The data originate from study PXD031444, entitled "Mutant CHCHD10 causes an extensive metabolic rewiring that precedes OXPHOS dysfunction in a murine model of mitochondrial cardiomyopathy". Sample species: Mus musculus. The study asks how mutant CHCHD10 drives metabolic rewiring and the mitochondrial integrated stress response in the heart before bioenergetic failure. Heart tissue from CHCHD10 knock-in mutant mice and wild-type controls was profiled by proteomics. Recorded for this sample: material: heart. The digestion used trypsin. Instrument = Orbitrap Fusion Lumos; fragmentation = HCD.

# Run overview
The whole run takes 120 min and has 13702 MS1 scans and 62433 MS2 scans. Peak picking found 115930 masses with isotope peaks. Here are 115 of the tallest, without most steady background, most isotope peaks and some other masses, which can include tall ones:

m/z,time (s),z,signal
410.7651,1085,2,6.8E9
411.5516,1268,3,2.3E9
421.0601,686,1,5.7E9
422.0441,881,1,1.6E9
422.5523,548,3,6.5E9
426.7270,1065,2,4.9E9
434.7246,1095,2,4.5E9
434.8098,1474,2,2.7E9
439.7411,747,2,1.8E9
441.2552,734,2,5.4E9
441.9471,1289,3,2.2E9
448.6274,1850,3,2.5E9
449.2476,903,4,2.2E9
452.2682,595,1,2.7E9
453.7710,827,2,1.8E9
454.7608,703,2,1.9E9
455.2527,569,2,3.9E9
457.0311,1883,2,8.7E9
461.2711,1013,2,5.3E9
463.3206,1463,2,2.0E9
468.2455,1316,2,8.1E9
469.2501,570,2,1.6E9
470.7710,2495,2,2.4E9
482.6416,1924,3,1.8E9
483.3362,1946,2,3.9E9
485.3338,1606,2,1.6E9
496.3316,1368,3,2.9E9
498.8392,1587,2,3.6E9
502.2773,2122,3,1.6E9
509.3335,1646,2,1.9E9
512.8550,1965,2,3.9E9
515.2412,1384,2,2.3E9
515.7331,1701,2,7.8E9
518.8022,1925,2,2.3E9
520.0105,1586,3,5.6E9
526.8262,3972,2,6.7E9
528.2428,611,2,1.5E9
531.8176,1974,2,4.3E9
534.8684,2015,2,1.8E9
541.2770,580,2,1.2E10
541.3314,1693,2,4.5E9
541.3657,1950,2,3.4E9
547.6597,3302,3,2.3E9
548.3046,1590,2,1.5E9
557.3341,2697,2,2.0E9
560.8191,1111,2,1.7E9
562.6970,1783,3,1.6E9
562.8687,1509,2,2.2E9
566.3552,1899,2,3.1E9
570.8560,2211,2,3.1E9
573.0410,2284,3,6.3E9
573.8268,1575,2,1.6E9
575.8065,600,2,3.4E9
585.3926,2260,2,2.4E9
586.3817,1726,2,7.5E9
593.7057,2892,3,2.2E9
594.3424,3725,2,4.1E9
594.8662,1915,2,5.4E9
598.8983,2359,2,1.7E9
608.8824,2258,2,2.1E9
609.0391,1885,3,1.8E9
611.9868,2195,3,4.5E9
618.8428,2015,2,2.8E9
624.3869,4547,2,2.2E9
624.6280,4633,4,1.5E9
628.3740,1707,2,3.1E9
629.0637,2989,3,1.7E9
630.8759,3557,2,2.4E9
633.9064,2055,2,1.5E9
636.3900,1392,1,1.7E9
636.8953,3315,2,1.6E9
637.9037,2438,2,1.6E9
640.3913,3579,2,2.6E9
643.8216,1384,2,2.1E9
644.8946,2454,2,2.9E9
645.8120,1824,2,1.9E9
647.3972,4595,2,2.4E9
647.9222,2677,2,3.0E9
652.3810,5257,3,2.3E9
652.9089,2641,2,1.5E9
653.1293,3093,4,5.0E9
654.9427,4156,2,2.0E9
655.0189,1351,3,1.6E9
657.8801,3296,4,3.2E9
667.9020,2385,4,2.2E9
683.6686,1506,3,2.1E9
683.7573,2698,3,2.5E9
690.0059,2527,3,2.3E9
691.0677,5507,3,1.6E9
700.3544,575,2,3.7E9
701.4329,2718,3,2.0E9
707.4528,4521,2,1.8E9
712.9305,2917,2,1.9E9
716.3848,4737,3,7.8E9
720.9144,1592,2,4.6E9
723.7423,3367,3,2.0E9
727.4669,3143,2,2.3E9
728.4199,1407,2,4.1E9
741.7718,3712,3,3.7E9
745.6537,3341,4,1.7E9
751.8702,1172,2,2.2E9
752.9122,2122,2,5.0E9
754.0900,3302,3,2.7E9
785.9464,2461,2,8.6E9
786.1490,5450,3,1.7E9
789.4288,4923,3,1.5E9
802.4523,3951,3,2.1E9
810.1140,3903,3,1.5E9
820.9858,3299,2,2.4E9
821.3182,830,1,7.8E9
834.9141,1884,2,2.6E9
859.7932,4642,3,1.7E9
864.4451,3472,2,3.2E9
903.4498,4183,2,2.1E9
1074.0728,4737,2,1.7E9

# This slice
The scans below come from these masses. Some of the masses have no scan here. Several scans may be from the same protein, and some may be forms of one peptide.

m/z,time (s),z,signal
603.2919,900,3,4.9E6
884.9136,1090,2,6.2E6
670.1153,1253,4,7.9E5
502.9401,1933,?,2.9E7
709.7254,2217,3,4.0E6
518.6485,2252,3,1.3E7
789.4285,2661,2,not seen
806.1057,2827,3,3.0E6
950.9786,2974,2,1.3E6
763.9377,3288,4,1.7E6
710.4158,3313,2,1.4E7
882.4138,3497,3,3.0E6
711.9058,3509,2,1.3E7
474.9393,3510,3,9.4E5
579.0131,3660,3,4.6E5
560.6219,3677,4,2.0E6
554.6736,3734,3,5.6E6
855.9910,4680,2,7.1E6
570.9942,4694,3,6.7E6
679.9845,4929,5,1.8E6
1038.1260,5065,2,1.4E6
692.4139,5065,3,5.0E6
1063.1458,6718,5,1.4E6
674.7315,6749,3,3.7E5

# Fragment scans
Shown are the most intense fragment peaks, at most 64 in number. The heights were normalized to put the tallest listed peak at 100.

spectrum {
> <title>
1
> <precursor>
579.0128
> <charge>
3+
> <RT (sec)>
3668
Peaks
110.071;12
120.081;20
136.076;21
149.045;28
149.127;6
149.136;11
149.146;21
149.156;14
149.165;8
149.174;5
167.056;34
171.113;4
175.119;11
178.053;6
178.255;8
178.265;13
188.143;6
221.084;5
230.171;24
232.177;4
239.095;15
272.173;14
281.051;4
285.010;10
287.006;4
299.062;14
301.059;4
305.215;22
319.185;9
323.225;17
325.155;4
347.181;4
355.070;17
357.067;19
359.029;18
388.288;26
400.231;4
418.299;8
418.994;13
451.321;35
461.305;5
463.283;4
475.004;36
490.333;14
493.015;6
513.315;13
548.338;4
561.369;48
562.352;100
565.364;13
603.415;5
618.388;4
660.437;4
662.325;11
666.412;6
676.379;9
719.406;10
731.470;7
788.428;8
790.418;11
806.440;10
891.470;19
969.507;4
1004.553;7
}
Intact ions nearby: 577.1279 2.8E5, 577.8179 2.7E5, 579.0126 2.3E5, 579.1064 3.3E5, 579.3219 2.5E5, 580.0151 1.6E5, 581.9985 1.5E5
Assigned peaks: y1 (175.119), y2 (272.173), y3 (400.231), y4 (513.315), y5 (676.379), y6 (790.418), y7 (891.470), y8 (1004.553), b2 (490.333), b3 (603.415), b4 (660.437), b5 (731.470), imm. Y (136.076), whole tag (305.215)
Sequence: GK(tmtpro)LGALTNYLQPR - confident

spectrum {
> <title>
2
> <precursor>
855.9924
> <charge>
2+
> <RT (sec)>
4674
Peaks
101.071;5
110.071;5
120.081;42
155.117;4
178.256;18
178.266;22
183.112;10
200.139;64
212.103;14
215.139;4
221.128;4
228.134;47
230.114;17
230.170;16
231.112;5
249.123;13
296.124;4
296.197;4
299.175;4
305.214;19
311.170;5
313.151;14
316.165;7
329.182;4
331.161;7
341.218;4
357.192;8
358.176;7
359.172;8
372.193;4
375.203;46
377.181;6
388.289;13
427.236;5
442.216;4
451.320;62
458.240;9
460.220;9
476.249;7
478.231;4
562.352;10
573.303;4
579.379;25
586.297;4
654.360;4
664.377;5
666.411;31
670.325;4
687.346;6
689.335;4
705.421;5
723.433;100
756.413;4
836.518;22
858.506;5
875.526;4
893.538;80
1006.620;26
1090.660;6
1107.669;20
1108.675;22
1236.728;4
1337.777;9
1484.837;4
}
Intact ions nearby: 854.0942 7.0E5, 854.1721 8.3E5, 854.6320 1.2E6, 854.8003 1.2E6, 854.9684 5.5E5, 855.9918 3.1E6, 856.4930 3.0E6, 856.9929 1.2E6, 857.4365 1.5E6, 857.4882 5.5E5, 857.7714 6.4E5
Assigned peaks: y1 (451.320), y2 (579.379), y3 (666.411), y4 (723.433), y5 (836.518), y6 (893.538), y7 (1006.620), y8 (1107.669), b2 (228.134), b3 (375.203), b4 (476.249), y2-NH3 (562.352), y4-H2O (705.421), y6-H2O (875.526), b3-H2O (357.192), b3-NH3 (358.176), b4-H2O (458.240), b5-H2O (586.297), b6-H2O (687.346), a2 (200.139), int. TQ-H2O (212.103), int. TL (215.139), int. FT-CO (221.128), int. TQ (230.114), int. FT-H2O (231.112), int. FT (249.123), int. TQT-H2O (313.151), int. TQT (331.161), int. LGLG (341.218), int. FTQ-H2O (359.172), int. FTQ (377.181), int. FTQT (478.231), imm. Q (101.071), imm. F (120.081), whole tag (305.214), y8 isotope (1108.675)
Sequence: NLFTQTLGLGSQK(tmtpro) - confident

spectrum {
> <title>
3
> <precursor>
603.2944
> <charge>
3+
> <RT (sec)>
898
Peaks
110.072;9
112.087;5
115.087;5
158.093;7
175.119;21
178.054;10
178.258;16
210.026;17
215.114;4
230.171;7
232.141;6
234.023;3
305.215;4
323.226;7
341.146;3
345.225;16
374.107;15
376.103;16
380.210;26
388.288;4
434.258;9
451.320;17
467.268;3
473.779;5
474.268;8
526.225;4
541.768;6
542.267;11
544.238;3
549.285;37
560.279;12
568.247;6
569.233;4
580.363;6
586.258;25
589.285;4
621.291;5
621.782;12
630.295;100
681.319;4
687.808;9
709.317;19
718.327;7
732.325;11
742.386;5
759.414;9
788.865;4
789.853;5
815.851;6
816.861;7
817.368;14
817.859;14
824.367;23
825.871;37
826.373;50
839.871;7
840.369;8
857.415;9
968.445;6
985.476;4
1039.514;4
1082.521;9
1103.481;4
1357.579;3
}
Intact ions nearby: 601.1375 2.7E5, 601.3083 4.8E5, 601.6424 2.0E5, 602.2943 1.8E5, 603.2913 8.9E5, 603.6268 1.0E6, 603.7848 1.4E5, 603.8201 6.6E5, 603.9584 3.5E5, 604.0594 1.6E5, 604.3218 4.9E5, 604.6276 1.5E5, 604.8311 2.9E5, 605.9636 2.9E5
Assigned peaks: y1 (175.119), y2 (232.141), y3 (345.225), y4 (474.268), y6 (759.414), y6^2 (380.210), y10^2 (630.295), y11^2 (687.808), b1 (434.258), b2 (549.285), b3 (709.317), b9^2 (732.325), b10^2 (788.865), y1-NH3 (158.093), y2-NH3 (215.114), y6-NH3 (742.386), y7-NH3 (857.415), y8-NH3 (985.476), y9-NH3 (1082.521), y9-NH3^2 (541.768), y10-H2O^2 (621.291), y10-NH3^2 (621.782), y11-NH3 (1357.579), a3 (681.319), int. PQD (341.146), imm. R-NH3 (112.087), whole tag (305.215)
Sequence: (tmtpro)-EDC(cam)PQDREELGR - confident

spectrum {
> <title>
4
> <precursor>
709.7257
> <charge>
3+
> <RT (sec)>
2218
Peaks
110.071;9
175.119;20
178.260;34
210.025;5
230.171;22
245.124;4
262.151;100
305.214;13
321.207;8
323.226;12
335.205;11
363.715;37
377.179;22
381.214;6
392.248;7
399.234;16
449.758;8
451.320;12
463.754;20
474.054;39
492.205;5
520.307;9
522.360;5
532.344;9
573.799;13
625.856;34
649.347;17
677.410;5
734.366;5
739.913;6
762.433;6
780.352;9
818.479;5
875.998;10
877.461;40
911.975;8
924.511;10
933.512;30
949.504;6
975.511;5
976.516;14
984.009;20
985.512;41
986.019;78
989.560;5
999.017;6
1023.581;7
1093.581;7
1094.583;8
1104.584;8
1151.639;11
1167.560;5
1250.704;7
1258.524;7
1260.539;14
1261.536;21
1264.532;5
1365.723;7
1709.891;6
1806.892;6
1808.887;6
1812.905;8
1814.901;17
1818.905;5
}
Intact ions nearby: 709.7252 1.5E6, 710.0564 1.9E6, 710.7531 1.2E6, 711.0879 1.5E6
Assigned peaks: y1 (175.119), y2 (262.151), y3 (377.179), y4 (492.205), y5 (924.511), y6 (1023.581), y7 (1151.639), y8 (1250.704), y8^2 (625.856), y9 (1365.723), y10^2 (739.913), b1 (392.248), b2 (520.307), b3 (649.347), b4 (762.433), b5 (877.461), b7 (1104.584), b9^2 (818.479), b10^2 (875.998), b11^2 (933.512), y2-NH3 (245.124), whole tag (305.214)
Sequence: (tmtpro)-SQELDVQVK(tmtpro)DDSR - confident

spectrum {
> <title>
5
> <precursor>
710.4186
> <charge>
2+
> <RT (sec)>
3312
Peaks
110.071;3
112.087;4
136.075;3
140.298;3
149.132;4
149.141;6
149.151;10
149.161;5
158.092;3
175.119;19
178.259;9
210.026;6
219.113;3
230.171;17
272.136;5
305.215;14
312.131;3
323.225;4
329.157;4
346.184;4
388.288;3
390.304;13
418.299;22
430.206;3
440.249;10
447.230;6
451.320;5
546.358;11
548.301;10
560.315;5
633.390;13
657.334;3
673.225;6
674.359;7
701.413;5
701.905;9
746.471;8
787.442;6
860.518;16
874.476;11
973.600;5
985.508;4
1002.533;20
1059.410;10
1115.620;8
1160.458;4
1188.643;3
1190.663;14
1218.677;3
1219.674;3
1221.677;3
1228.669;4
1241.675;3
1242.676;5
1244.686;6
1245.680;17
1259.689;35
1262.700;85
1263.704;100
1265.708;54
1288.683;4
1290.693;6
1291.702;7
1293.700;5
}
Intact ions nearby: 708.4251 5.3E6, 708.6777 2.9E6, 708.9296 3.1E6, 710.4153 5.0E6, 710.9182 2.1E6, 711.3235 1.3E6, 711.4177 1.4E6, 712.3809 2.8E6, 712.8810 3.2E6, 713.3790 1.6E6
Assigned peaks: y1 (175.119), y3 (346.184), y4 (447.230), y5 (560.315), y6 (674.359), y7 (787.442), y8 (874.476), y9 (1002.533), b1 (418.299), b2 (546.358), b3 (633.390), b4 (746.471), b5 (860.518), b6 (973.600), y1-NH3 (158.092), y2-NH3 (272.136), y3-NH3 (329.157), y4-NH3 (430.206), y6-NH3 (657.334), y9-NH3 (985.508), a1 (390.304), prec-H2O^2 (701.413), prec-NH3^2 (701.905), imm. R-NH3 (112.087), whole tag (305.215)
Sequence: (tmtpro)-LQSLNLTGNR - confident

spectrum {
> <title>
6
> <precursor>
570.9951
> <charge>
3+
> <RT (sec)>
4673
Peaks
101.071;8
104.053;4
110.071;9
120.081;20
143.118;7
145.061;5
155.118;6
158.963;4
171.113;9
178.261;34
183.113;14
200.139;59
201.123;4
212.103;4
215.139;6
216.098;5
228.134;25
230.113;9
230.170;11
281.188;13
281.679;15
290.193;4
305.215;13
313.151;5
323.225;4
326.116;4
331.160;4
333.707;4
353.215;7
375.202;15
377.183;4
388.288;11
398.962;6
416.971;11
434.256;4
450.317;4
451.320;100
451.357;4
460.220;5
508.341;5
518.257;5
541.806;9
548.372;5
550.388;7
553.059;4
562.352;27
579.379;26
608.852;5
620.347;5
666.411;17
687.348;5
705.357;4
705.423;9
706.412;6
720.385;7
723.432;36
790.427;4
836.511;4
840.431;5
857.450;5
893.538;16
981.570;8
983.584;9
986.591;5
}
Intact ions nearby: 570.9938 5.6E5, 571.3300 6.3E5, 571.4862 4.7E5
The same neutral mass as scan 2, in a different charge state and at about the same time. Recurring here: scan 2's b2, b3, y1, y2, y3, y4, y5 and y6.
Assigned peaks: y1 (451.320), y2 (579.379), y2^2 (290.193), y3 (666.411), y3^2 (333.707), y4 (723.432), y5 (836.511), y6 (893.538), b2 (228.134), b3 (375.202), b6 (705.357), y2-NH3 (562.352), y2-NH3^2 (281.679), y4-H2O (705.423), y4-NH3 (706.412), y4-H2O^2 (353.215), b6-H2O (687.348), b8-H2O (857.450), a2 (200.139), int. LG-CO (143.118), int. GS (145.061), int. LG (171.113), int. TQ-H2O (212.103), int. TL (215.139), int. SQ (216.098), int. TQ (230.113), int. TQT-H2O (313.151), int. TQT (331.160), int. FTQ (377.183), imm. Q (101.071), imm. F (120.081), whole tag (305.215)
Sequence: NLFTQTLGLGSQK(tmtpro) - confident

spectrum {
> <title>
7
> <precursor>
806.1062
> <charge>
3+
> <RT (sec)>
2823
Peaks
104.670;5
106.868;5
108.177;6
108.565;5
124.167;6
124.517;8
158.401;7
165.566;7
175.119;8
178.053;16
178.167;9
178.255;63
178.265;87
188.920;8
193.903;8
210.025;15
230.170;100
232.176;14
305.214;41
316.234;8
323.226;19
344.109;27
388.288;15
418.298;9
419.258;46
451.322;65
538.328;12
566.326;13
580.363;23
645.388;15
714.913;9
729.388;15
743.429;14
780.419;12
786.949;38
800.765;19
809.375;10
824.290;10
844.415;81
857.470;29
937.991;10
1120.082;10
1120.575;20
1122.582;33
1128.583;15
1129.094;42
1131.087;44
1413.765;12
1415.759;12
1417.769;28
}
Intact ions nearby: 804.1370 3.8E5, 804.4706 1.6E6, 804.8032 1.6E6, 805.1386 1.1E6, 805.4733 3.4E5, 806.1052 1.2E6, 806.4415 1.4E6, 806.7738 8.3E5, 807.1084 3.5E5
Assigned peaks: y1 (451.322), y2 (580.363), y3 (743.429), y4 (857.470), y5^2 (645.388), y8^2 (786.949), b1 (419.258), b2 (566.326), b3 (729.388), b4 (844.415), b8^2 (780.419), a2 (538.328), whole tag (305.214)
Sequence: (tmtpro)-NFYDGPEK(tmtpro)NYEK(tmtpro) - confident

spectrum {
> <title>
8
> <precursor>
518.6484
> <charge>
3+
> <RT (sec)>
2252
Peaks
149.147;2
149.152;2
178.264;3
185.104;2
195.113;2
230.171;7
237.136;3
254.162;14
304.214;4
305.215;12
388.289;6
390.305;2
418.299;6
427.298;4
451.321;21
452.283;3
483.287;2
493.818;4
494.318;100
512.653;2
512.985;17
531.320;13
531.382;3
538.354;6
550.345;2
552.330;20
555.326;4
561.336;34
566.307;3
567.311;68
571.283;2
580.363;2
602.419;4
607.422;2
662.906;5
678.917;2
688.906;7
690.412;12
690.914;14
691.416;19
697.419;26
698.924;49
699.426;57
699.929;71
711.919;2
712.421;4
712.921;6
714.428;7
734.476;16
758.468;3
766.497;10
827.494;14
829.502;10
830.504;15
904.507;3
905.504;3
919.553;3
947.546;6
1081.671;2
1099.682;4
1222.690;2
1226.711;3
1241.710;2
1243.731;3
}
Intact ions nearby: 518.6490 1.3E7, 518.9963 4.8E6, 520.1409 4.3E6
Assigned peaks: y1 (451.321), y2 (538.354), y4 (734.476), y6^2 (494.318), b1 (452.283), b2 (567.311), whole tag (305.215)
Sequence: (tmtpro)-FDPRPVSK(tmtpro) - fairly confident

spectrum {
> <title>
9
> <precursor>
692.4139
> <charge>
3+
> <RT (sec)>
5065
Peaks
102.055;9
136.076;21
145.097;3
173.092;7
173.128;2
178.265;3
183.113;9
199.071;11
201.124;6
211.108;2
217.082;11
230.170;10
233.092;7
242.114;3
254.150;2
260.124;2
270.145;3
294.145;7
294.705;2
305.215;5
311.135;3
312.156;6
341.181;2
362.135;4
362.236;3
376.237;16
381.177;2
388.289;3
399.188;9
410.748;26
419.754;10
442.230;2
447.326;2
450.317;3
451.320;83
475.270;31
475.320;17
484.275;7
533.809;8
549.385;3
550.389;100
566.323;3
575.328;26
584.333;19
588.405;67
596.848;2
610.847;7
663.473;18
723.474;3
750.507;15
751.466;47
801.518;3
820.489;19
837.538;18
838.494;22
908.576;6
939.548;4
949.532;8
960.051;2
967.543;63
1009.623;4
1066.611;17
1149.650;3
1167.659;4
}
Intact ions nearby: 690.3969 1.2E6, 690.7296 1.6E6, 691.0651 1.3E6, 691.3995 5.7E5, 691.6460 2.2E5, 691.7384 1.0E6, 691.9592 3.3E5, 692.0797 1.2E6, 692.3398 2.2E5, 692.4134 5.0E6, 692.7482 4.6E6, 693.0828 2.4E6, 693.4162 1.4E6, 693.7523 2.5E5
Assigned peaks: y1 (451.320), y2 (550.389), y3 (663.473), y4 (750.507), y5 (837.538), y6 (908.576), y7 (1009.623), b1 (362.236), b2 (475.320), b3 (588.405), b4 (751.466), b5 (838.494), b6 (967.543), b7 (1066.611), b8 (1167.659), b5-H2O (820.489), b6-H2O (949.532), b8-H2O (1149.650), a2 (447.326), a4 (723.474), a6 (939.548), int. TA-CO (145.097), int. TA (173.092), int. VT-CO (173.128), int. VT-H2O (183.113), int. SE-H2O (199.071), int. VT (201.124), int. SE (217.082), int. TAS-H2O (242.114), int. TAS (260.124), imm. E (102.055), imm. Y (136.076), whole tag (305.215)
Sequence: (tmtpro)-GLLYSEVTASSLVK(tmtpro) - confident

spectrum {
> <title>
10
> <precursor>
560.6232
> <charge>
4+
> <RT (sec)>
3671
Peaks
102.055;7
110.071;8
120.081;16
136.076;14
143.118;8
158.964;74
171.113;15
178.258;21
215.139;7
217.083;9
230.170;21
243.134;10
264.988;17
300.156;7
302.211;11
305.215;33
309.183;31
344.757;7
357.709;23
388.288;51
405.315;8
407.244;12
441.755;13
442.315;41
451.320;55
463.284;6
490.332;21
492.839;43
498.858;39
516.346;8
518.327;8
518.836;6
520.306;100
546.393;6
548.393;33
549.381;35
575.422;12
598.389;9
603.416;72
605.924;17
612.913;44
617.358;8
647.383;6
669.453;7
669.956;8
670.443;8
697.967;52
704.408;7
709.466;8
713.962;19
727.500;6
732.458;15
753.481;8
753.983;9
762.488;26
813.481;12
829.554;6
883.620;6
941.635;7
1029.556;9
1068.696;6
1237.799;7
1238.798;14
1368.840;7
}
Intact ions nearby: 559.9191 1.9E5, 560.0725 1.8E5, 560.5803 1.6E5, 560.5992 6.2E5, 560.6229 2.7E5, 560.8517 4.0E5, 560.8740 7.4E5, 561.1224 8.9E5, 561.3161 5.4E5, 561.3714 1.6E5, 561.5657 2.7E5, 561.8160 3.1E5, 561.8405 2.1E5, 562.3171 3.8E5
Assigned peaks: y1 (451.320), y2 (883.620), y2^2 (442.315), y3^2 (498.858), y4^2 (548.393), y5^2 (612.913), y6^2 (669.453), y7^2 (697.967), y8^2 (762.488), y11^3 (709.466), b2 (171.113), b3 (603.416), b3^2 (302.211), y8-H2O^2 (753.481), a2 (143.118), a3 (575.422), int. IEG (300.156), int. GK(tmtpro)IE (732.458), imm. E (102.055), whole tag (305.215), y6^2 isotope (669.956), y8-H2O^2 isotope (753.983)
Sequence: IGK(tmtpro)IEGLEVLK(tmtpro)K(tmtpro) - confident

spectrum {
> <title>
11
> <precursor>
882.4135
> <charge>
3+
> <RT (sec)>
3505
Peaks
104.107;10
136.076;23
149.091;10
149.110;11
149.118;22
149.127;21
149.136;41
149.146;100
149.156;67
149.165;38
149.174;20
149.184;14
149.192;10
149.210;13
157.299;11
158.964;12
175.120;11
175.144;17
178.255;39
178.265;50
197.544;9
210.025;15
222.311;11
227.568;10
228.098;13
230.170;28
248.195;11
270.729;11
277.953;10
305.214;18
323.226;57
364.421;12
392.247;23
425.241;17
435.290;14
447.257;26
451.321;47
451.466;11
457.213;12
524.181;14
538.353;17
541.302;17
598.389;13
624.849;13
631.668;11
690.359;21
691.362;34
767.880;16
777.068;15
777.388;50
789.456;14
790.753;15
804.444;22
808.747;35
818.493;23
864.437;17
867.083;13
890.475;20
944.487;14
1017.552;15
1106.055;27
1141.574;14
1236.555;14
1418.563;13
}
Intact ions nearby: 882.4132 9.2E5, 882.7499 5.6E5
Assigned peaks: none
Sequence: no peptide assigned

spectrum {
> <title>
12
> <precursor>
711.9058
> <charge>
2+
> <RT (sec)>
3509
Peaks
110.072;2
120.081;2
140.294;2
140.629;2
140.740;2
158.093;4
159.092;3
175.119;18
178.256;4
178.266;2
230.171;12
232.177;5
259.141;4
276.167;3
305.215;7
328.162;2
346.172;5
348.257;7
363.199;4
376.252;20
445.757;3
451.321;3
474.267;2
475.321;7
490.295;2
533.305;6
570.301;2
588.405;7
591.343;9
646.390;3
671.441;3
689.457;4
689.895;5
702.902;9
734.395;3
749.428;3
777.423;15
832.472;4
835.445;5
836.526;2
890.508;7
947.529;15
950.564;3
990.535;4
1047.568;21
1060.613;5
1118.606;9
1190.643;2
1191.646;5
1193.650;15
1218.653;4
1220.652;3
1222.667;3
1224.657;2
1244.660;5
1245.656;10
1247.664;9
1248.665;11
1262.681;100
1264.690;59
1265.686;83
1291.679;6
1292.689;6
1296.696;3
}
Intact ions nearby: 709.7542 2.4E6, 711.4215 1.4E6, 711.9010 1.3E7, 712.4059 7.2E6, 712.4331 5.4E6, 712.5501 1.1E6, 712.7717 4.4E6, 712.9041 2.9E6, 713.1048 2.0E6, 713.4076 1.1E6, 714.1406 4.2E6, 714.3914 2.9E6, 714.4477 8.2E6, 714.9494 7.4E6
Assigned peaks: y1 (175.119), y2 (276.167), y3 (363.199), y5 (533.305), y6 (646.390), y7 (832.472), y9 (990.535), y10 (1047.568), b1 (376.252), b3 (490.295), b4 (591.343), b5 (777.423), b6 (890.508), b7 (947.529), b8 (1060.613), y1-NH3 (158.093), y2-NH3 (259.141), y3-NH3 (346.172), a1 (348.257), a5 (749.428), prec-H2O^2 (702.902), imm. W (159.092), whole tag (305.215)
Sequence: (tmtpro)-AGGTWLGISTR - confident
Likely co-fragmented peptide: (tmtpro)-AVITFNQGLR (2+), giving b2 (475.321), b3 (588.405), b4 (689.457), y6 (734.395), y7 (835.445), b5 (836.526), b6 (950.564)

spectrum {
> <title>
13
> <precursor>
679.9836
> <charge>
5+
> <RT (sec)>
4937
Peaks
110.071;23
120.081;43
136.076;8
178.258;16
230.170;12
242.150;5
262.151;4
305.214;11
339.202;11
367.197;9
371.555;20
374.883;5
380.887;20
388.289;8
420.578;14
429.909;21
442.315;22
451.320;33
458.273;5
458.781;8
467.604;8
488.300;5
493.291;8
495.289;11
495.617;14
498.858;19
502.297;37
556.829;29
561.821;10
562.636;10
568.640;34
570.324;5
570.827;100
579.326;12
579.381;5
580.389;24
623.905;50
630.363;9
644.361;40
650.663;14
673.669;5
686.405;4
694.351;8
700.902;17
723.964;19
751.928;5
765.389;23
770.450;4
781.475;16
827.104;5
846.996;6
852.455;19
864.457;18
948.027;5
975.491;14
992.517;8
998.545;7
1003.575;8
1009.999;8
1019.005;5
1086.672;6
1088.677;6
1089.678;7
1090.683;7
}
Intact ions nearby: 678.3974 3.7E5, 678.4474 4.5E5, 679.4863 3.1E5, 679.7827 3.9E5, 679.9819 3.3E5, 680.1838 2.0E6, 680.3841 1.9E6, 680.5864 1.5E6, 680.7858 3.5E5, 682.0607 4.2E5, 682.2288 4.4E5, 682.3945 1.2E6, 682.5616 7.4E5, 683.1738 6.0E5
Assigned peaks: y1 (451.320), y2^2 (442.315), y3^2 (498.858), y4^2 (580.389), y5^2 (623.905), y7^2 (723.964), y8^2 (781.475), y9^2 (846.996), y11^2 (948.027), y12^2 (998.545), b6^2 (458.781), b7^2 (502.297), b8^2 (570.827), b8^3 (380.887), b9^2 (644.361), b9^3 (429.909), b10^2 (700.902), b10^3 (467.604), b13^2 (852.455), b13^3 (568.640), b15^2 (975.491), b15^3 (650.663), b16^2 (1019.005), b7-H2O^2 (493.291), b8-H2O^2 (561.821), b16-H2O^2 (1009.999), imm. H (110.071), imm. F (120.081), imm. Y (136.076), whole tag (305.214)
Sequence: (tmtpro)-GRGELVSHFLTSDMDSLSYLK(tmtpro)K(tmtpro) - confident

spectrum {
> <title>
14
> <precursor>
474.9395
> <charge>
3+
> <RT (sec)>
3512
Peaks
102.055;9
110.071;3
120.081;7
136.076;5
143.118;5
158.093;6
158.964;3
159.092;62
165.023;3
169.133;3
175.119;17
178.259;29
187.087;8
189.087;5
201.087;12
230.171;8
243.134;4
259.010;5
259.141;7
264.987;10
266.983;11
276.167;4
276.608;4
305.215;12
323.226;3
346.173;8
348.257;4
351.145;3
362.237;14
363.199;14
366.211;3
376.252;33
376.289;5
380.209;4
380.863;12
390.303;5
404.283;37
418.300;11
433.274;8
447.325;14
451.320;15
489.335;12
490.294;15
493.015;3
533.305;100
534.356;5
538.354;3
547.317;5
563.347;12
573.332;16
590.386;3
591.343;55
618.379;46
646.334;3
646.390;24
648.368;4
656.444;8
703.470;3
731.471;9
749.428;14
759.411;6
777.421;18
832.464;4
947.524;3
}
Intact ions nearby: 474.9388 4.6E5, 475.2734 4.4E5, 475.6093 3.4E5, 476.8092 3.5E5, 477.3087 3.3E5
The same neutral mass as scan 12, in a different charge state and at about the same time. Shared peaks include scan 12's b5, b7, y1, y2, y3, y5, y6 and y7.
Assigned peaks: y1 (175.119), y2 (276.167), y3 (363.199), y5 (533.305), y6 (646.390), y7 (832.464), b1 (376.252), b2 (433.274), b3 (490.294), b4 (591.343), b5 (777.421), b7 (947.524), y1-NH3 (158.093), y2-NH3 (259.141), y3-NH3 (346.173), b4-H2O (573.332), b5-H2O (759.411), a1 (348.257), a4 (563.347), a5 (749.428), int. ST (189.087), imm. W (159.092), whole tag (305.215)
Sequence: (tmtpro)-AGGTWLGISTR - confident

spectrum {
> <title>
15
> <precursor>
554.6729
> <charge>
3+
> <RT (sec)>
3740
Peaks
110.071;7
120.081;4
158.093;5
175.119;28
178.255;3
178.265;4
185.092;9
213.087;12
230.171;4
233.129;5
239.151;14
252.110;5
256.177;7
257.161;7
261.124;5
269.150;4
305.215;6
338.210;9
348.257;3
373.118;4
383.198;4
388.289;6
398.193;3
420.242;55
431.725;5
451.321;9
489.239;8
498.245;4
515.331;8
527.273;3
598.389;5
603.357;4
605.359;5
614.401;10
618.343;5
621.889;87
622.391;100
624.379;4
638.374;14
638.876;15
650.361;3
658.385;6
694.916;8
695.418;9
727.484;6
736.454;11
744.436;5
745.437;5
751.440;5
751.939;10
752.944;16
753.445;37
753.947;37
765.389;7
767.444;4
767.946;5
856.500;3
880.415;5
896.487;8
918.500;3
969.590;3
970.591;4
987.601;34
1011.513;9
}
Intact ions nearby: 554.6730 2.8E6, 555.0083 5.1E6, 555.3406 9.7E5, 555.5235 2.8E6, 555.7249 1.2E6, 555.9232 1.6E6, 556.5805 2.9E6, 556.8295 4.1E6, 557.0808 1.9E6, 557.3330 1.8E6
Assigned peaks: y1 (175.119), y5 (515.331), y6 (614.401), y7 (727.484), y9 (987.601), y11^2 (621.889), b1 (420.242), b3^2 (338.210), b9^2 (638.374), b10^2 (694.916), y1-NH3 (158.093), y2-H2O (256.177), y2-NH3 (257.161), b3-NH3 (658.385), b5-NH3 (918.500), whole tag (305.215), y11^2 isotope (622.391), b9^2 isotope (638.876), b10^2 isotope (695.418)
Sequence: (tmtpro)-DVRPYIVGAIVR - confident

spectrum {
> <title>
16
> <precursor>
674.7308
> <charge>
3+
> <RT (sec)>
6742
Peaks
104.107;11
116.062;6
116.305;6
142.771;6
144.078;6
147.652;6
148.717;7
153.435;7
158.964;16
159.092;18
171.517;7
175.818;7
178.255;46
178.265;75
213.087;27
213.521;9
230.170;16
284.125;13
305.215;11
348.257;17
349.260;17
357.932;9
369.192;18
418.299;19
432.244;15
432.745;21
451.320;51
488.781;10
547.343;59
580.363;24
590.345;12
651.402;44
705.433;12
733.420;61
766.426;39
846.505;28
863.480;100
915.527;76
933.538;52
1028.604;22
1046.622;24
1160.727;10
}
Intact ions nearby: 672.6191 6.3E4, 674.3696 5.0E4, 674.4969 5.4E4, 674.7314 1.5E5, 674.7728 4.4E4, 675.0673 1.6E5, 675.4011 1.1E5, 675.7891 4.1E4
Assigned peaks: y1 (451.320), y2 (580.363), y3 (651.402), y4 (766.426), y5 (863.480), y5^2 (432.244), y6^2 (488.781), b1 (418.299), b2 (547.343), b3 (733.420), b4 (846.505), b5 (933.538), b6 (1046.622), b5-H2O (915.527), b6-H2O (1028.604), a3 (705.433), int. PD (213.087), int. PDA (284.125), imm. W (159.092), whole tag (305.215)
Sequence: (tmtpro)-LEWLSLLPDAEK(tmtpro) - confident

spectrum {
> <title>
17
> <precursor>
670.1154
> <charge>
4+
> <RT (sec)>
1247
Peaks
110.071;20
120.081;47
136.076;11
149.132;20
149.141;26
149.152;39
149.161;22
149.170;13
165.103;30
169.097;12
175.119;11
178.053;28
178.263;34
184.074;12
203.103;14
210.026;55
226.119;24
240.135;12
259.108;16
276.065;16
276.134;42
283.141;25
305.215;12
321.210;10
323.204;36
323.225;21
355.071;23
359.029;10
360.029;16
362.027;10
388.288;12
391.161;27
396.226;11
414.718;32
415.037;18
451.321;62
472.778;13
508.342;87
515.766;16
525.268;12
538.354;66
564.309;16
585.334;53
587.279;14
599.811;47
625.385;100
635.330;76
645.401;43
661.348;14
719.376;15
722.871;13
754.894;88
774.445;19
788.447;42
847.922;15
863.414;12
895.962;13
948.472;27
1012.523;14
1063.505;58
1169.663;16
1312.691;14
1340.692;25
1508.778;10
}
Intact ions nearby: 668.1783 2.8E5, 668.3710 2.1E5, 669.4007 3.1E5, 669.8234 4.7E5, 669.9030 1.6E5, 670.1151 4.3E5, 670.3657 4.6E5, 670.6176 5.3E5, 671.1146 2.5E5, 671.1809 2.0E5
Assigned peaks: y1 (451.321), y2 (508.342), y3 (645.401), y3^2 (323.204), y4 (774.445), y6^2 (472.778), y8 (1169.663), y8^2 (585.334), b4^2 (414.718), b6^2 (515.766), b8^2 (599.811), b9^2 (635.330), b10 (1340.692), b11^2 (719.376), b12 (1508.778), b12^2 (754.894), b15^2 (895.962), b6-H2O (1012.523), a10 (1312.691), int. PAA (240.135), int. PQG (283.141), int. PQGL (396.226), int. PQGLE (525.268), imm. H (110.071), whole tag (305.215)
Sequence: (tmtpro)-HRDDTTPAAAPAPQGLEHGK(tmtpro) - confident

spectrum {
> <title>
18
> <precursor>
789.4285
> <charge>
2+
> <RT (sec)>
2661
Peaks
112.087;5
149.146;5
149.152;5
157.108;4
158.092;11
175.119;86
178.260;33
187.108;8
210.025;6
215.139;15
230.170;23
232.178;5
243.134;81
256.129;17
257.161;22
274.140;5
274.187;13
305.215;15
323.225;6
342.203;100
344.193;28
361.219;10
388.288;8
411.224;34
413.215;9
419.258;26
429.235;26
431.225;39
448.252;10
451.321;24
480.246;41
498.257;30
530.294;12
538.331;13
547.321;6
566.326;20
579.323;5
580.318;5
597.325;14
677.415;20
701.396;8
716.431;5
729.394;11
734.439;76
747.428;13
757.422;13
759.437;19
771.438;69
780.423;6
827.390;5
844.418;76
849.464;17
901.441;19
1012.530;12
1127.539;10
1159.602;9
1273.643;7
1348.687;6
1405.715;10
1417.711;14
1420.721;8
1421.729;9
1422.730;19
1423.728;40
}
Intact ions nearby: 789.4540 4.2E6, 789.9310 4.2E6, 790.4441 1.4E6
Relative to scan 7, this peptide measures about 838.45 Da lighter. The peaks in common include that scan's b1, b2, b3, b4 and y1.
Assigned peaks: y1 (451.321), y3 (677.415), y4 (734.439), y5 (849.464), y6 (1012.530), y7 (1159.602), b1 (419.258), b2 (566.326), b3 (729.394), b4 (844.418), b5 (901.441), b7 (1127.539), y4-H2O (716.431), y6-NH3^2 (498.257), b4-NH3 (827.390), a2 (538.331), a3 (701.396), prec-H2O^2 (780.423), whole tag (305.215)
Sequence: (tmtpro)-NFYDGPEK(tmtpro) - confident

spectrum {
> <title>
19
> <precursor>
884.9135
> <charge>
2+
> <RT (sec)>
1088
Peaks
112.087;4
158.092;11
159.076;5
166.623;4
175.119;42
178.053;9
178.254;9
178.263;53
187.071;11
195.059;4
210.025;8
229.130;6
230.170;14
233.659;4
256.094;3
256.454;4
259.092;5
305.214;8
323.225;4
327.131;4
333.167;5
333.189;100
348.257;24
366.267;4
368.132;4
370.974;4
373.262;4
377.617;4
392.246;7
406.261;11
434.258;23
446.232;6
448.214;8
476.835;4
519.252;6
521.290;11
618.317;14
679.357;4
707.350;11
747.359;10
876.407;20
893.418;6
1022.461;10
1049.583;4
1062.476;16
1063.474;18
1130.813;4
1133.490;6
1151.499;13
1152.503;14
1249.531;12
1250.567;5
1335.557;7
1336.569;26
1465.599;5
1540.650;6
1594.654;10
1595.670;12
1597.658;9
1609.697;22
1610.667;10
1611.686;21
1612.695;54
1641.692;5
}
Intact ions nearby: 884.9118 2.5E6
Assigned peaks: y1 (175.119), y3 (333.189), y4 (448.214), y5 (519.252), y6 (618.317), y7 (747.359), y8 (876.407), y10 (1062.476), y13 (1335.557), b1 (434.258), b2 (521.290), b4 (707.350), b6 (893.418), b7 (1022.461), b8 (1151.499), b9 (1250.567), y1-NH3 (158.092), y2-NH3 (229.130), b8-H2O (1133.490), a1 (406.261), a4 (679.357), int. SA (159.076), int. GE (187.071), int. EE (259.092), imm. R-NH3 (112.087), whole tag (305.214), y10 isotope (1063.474), b8 isotope (1152.503)
Sequence: (tmtpro)-ESGEGEEEVADSAR - confident

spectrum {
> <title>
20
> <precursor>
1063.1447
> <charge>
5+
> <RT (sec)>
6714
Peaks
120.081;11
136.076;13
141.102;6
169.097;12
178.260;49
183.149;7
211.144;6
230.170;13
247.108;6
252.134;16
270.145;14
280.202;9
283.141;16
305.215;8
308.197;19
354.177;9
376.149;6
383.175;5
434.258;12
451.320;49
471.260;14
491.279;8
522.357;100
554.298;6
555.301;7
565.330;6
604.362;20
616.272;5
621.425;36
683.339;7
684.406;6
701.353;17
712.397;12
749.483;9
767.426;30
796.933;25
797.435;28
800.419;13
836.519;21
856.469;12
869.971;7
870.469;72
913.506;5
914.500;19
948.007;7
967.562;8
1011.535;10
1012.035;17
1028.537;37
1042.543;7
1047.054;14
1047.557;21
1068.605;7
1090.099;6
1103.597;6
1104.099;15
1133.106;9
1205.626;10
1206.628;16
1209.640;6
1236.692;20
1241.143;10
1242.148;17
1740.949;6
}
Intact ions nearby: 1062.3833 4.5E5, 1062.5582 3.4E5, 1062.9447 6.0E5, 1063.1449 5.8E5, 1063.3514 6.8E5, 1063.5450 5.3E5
Assigned peaks: none
Sequence: unassigned

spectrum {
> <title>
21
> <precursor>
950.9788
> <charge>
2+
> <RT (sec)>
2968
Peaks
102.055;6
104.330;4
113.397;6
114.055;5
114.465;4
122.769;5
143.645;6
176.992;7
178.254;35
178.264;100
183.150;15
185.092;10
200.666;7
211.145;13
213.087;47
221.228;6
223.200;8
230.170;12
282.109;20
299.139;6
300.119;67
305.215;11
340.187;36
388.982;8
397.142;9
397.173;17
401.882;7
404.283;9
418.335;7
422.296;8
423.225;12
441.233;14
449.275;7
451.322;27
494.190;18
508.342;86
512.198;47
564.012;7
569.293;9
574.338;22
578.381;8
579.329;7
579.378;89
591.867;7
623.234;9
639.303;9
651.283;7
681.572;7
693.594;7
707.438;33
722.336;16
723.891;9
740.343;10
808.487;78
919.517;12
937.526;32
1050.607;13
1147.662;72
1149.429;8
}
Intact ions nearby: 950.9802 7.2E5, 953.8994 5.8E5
Assigned peaks: y1 (451.322), y2 (508.342), y3 (579.378), y4 (707.438), y5 (808.487), y6 (937.526), y7 (1050.607), y8 (1147.662), y8^2 (574.338), y11^2 (723.891), b1 (114.055), y6-H2O (919.517), int. PL-CO (183.150), int. PS (185.092), int. PL (211.145), int. PD (213.087), int. DPS-H2O (282.109), int. DPS (300.119), int. PLE (340.187), int. PDPS (397.173), int. PLET (441.233), int. PDPSD (512.198), int. PLETQ (569.293), int. PSDPLE (639.303), imm. E (102.055), whole tag (305.215)
Sequence: (ac)-AEPDPSDPLETQAGK(tmtpro) - confident

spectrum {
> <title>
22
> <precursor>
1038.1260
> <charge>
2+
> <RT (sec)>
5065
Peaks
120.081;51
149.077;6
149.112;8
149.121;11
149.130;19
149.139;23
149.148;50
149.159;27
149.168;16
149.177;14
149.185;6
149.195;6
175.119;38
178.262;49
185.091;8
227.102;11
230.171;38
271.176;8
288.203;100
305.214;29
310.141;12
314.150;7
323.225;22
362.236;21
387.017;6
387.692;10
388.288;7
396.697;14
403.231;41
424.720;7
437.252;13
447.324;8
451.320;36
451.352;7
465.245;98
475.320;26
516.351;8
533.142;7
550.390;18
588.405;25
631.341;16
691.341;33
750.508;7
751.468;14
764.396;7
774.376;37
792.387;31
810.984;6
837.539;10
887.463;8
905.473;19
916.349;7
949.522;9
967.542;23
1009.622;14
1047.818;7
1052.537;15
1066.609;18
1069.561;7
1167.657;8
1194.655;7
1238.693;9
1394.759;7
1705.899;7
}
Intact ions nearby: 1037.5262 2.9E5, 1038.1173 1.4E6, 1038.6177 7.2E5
Same neutral mass as scan 9, in a different charge state and at about the same time. The peaks in common include that scan's b6, b7, b8, y1, y2, y4, y5 and y7.
Assigned peaks: y1 (451.320), y2 (550.390), y4 (750.508), y5 (837.539), y7 (1009.622), b1 (362.236), b2 (475.320), b3 (588.405), b4 (751.468), b6 (967.542), b7 (1066.609), b8 (1167.657), b9 (1238.693), b11-H2O (1394.759), a2 (447.324), whole tag (305.214)
Sequence: (tmtpro)-GLLYSEVTASSLVK(tmtpro) - fairly confident

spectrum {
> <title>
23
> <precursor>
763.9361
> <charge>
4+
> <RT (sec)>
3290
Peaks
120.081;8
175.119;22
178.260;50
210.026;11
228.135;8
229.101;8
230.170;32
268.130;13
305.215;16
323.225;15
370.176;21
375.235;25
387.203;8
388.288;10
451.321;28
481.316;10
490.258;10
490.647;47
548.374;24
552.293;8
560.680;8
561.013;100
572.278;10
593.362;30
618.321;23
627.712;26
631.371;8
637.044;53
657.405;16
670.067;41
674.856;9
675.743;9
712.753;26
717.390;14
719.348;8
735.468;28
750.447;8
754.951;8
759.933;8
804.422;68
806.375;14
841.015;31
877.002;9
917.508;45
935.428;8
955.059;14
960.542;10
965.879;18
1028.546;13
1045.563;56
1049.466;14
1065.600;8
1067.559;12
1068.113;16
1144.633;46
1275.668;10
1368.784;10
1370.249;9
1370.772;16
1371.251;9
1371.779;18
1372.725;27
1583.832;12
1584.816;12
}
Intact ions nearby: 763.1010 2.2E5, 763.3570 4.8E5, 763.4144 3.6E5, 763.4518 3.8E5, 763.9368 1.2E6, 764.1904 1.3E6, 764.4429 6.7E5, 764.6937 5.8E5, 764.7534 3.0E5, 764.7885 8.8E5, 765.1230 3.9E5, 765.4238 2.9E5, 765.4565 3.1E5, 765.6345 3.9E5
Assigned peaks: y1 (175.119), y3 (375.235), y4 (490.258), y5 (618.321), y6 (717.390), y7 (804.422), y8 (917.508), y9 (1045.563), y10 (1144.633), y11 (1275.668), y12 (1372.725), y14 (1583.832), b5^2 (735.468), b5^3 (490.647), b7^2 (841.015), b7^3 (561.013), b8^3 (593.362), b9^2 (955.059), b9^3 (637.044), b10^3 (670.067), b11^3 (712.753), b12^3 (750.447), y9-NH3 (1028.546), int. VQ (228.135), int. PM (229.101), whole tag (305.215)
Sequence: (tmtpro)-K(tmtpro)GNK(tmtpro)EPNPMVQLSVQDVTR - fairly confident

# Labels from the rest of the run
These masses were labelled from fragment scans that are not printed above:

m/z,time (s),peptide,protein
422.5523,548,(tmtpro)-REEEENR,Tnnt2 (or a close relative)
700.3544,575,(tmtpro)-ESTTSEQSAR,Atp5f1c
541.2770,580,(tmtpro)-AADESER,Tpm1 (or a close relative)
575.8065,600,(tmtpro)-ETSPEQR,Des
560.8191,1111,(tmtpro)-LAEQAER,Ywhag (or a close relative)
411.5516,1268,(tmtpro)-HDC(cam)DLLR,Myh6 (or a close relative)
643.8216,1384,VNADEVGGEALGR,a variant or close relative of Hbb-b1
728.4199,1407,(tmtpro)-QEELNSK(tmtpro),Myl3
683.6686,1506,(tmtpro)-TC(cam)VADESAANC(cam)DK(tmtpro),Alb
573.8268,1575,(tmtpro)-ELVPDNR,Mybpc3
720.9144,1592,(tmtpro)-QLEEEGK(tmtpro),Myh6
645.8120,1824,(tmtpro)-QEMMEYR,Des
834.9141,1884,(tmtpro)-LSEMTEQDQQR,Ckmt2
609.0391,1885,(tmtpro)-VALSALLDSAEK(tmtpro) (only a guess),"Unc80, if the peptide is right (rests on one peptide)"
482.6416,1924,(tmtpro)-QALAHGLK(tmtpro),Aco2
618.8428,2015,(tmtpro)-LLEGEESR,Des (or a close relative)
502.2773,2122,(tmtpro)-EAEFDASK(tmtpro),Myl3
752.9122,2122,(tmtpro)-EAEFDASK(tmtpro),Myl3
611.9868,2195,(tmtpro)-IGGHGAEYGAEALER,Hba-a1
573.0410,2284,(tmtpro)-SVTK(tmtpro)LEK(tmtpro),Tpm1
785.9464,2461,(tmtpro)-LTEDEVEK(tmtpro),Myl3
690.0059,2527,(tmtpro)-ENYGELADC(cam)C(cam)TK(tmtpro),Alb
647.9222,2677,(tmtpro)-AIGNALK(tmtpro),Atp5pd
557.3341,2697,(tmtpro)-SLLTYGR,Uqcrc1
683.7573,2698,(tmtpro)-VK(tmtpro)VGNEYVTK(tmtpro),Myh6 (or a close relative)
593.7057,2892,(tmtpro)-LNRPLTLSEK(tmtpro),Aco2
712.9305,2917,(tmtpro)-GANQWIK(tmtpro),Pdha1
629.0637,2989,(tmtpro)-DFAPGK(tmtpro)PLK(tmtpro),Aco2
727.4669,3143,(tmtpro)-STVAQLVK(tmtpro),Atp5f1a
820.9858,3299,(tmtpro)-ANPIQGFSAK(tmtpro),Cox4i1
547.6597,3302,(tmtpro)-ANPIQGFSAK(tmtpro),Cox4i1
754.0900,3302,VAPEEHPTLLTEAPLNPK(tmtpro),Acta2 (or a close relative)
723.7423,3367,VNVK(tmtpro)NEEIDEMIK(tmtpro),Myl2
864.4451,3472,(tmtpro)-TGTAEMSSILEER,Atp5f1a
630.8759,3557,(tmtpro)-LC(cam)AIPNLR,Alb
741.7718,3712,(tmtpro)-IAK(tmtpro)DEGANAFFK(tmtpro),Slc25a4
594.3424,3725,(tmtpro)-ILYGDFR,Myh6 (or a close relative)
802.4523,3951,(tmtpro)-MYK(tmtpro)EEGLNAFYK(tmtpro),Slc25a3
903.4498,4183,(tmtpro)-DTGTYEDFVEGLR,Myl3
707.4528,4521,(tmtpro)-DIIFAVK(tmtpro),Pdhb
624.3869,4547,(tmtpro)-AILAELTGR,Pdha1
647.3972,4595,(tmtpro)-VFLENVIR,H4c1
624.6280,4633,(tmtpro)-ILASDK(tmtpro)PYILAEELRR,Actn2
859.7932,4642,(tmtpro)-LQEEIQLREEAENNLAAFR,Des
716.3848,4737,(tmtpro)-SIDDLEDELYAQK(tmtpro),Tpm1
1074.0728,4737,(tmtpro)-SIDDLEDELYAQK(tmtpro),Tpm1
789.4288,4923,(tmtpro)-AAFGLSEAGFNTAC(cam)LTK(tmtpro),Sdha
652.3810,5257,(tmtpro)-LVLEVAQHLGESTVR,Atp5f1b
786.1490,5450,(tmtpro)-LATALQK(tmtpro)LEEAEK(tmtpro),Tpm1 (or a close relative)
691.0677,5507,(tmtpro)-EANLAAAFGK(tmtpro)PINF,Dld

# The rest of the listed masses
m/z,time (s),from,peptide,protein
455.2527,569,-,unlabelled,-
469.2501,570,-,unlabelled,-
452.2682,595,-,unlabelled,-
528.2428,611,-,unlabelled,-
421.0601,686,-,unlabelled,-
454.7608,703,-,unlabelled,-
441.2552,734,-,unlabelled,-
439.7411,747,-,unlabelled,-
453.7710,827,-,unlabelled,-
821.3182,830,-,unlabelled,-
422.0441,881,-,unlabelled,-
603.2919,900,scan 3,(tmtpro)-EDC(cam)PQDREELGR,Gfer
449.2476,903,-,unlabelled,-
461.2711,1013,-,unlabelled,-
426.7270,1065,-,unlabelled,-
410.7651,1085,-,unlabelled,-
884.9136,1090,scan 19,(tmtpro)-ESGEGEEEVADSAR,Lrrc47
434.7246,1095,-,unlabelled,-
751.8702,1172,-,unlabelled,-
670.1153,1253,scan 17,(tmtpro)-HRDDTTPAAAPAPQGLEHGK(tmtpro),Gfer
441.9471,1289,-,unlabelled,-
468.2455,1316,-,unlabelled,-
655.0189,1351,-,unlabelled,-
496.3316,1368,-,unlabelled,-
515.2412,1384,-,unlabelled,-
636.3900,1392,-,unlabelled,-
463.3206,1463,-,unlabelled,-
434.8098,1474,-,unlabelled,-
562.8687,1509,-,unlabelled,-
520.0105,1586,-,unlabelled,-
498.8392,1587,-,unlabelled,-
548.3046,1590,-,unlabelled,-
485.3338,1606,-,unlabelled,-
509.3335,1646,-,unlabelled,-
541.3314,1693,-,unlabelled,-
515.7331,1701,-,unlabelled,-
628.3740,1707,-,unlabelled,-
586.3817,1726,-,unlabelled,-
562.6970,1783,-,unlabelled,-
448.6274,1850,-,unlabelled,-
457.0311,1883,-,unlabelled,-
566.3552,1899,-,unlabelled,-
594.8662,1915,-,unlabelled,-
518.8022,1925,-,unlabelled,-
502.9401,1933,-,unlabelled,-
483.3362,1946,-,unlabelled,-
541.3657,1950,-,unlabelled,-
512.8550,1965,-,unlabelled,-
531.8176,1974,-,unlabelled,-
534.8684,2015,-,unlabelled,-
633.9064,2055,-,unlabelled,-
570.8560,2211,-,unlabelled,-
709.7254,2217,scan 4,(tmtpro)-SQELDVQVK(tmtpro)DDSR,Esyt1
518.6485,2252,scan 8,(tmtpro)-FDPRPVSK(tmtpro),Tango2
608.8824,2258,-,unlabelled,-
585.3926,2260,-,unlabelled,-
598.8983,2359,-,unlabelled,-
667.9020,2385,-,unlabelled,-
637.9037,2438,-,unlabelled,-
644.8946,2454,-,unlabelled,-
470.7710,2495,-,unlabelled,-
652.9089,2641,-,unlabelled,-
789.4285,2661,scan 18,(tmtpro)-NFYDGPEK(tmtpro),Ndufb5
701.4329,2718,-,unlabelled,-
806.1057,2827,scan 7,(tmtpro)-NFYDGPEK(tmtpro)NYEK(tmtpro),Ndufb5
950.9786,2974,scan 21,(ac)-AEPDPSDPLETQAGK(tmtpro),Sirt2
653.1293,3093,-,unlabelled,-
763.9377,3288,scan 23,(tmtpro)-K(tmtpro)GNK(tmtpro)EPNPMVQLSVQDVTR,Esyt1
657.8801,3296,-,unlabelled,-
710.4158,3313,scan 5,(tmtpro)-LQSLNLTGNR,Lrrc47
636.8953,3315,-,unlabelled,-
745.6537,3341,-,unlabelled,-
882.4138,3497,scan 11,unlabelled,-
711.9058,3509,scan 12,(tmtpro)-AGGTWLGISTR,Tango2
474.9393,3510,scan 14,(tmtpro)-AGGTWLGISTR,Tango2
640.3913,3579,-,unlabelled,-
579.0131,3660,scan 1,GK(tmtpro)LGALTNYLQPR,Tango2
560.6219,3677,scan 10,IGK(tmtpro)IEGLEVLK(tmtpro)K(tmtpro),Ppp1r7
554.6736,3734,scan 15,(tmtpro)-DVRPYIVGAIVR,Lrrc47
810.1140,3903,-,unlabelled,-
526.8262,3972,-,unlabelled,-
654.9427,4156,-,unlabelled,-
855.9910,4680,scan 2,NLFTQTLGLGSQK(tmtpro),Sirt2
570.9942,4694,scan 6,NLFTQTLGLGSQK(tmtpro),Sirt2
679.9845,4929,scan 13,(tmtpro)-GRGELVSHFLTSDMDSLSYLK(tmtpro)K(tmtpro),Tango2
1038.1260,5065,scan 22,(tmtpro)-GLLYSEVTASSLVK(tmtpro),Add1
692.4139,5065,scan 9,(tmtpro)-GLLYSEVTASSLVK(tmtpro),Add1
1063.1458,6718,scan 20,unlabelled,-
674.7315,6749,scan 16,(tmtpro)-LEWLSLLPDAEK(tmtpro),Esyt1

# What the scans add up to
- Scans 1, 8, 12, 13 and 14: 4 peptides of Transport and Golgi organization 2 homolog (Tango2, P54797). These scans cover residues 8-15, 57-80 and 87-108 of its 276 residues.
- Scans 2, 6 and 21: 2 peptides of NAD-dependent protein deacetylase sirtuin-2 (Sirt2, Q8VDQ8). These scans cover residues 2-16 and 43-55 of its 389 residues.
- Scans 3 and 17: 2 peptides of FAD-linked sulfhydryl oxidase ALR (Gfer, P56213). These scans cover residues 42-61 and 86-97 of its 198 residues.
- Scans 4, 16 and 23: 3 peptides of Extended synaptotagmin-1 (Esyt1, Q3U7R1). These scans cover residues 436-447, 484-502 and 528-540 of its 1092 residues.
- Scans 5, 15 and 19: 3 peptides of Leucine-rich repeat-containing protein 47 (Lrrc47, Q505F5). These scans cover residues 157-166, 292-305 and 330-341 of its 581 residues.
- Scans 7 and 18: 2 peptides of NADH dehydrogenase [ubiquinone] 1 beta subcomplex subunit 5, mitochondrial (Ndufb5, Q9CQH3). These scans cover residues 124-135 of its 189 residues.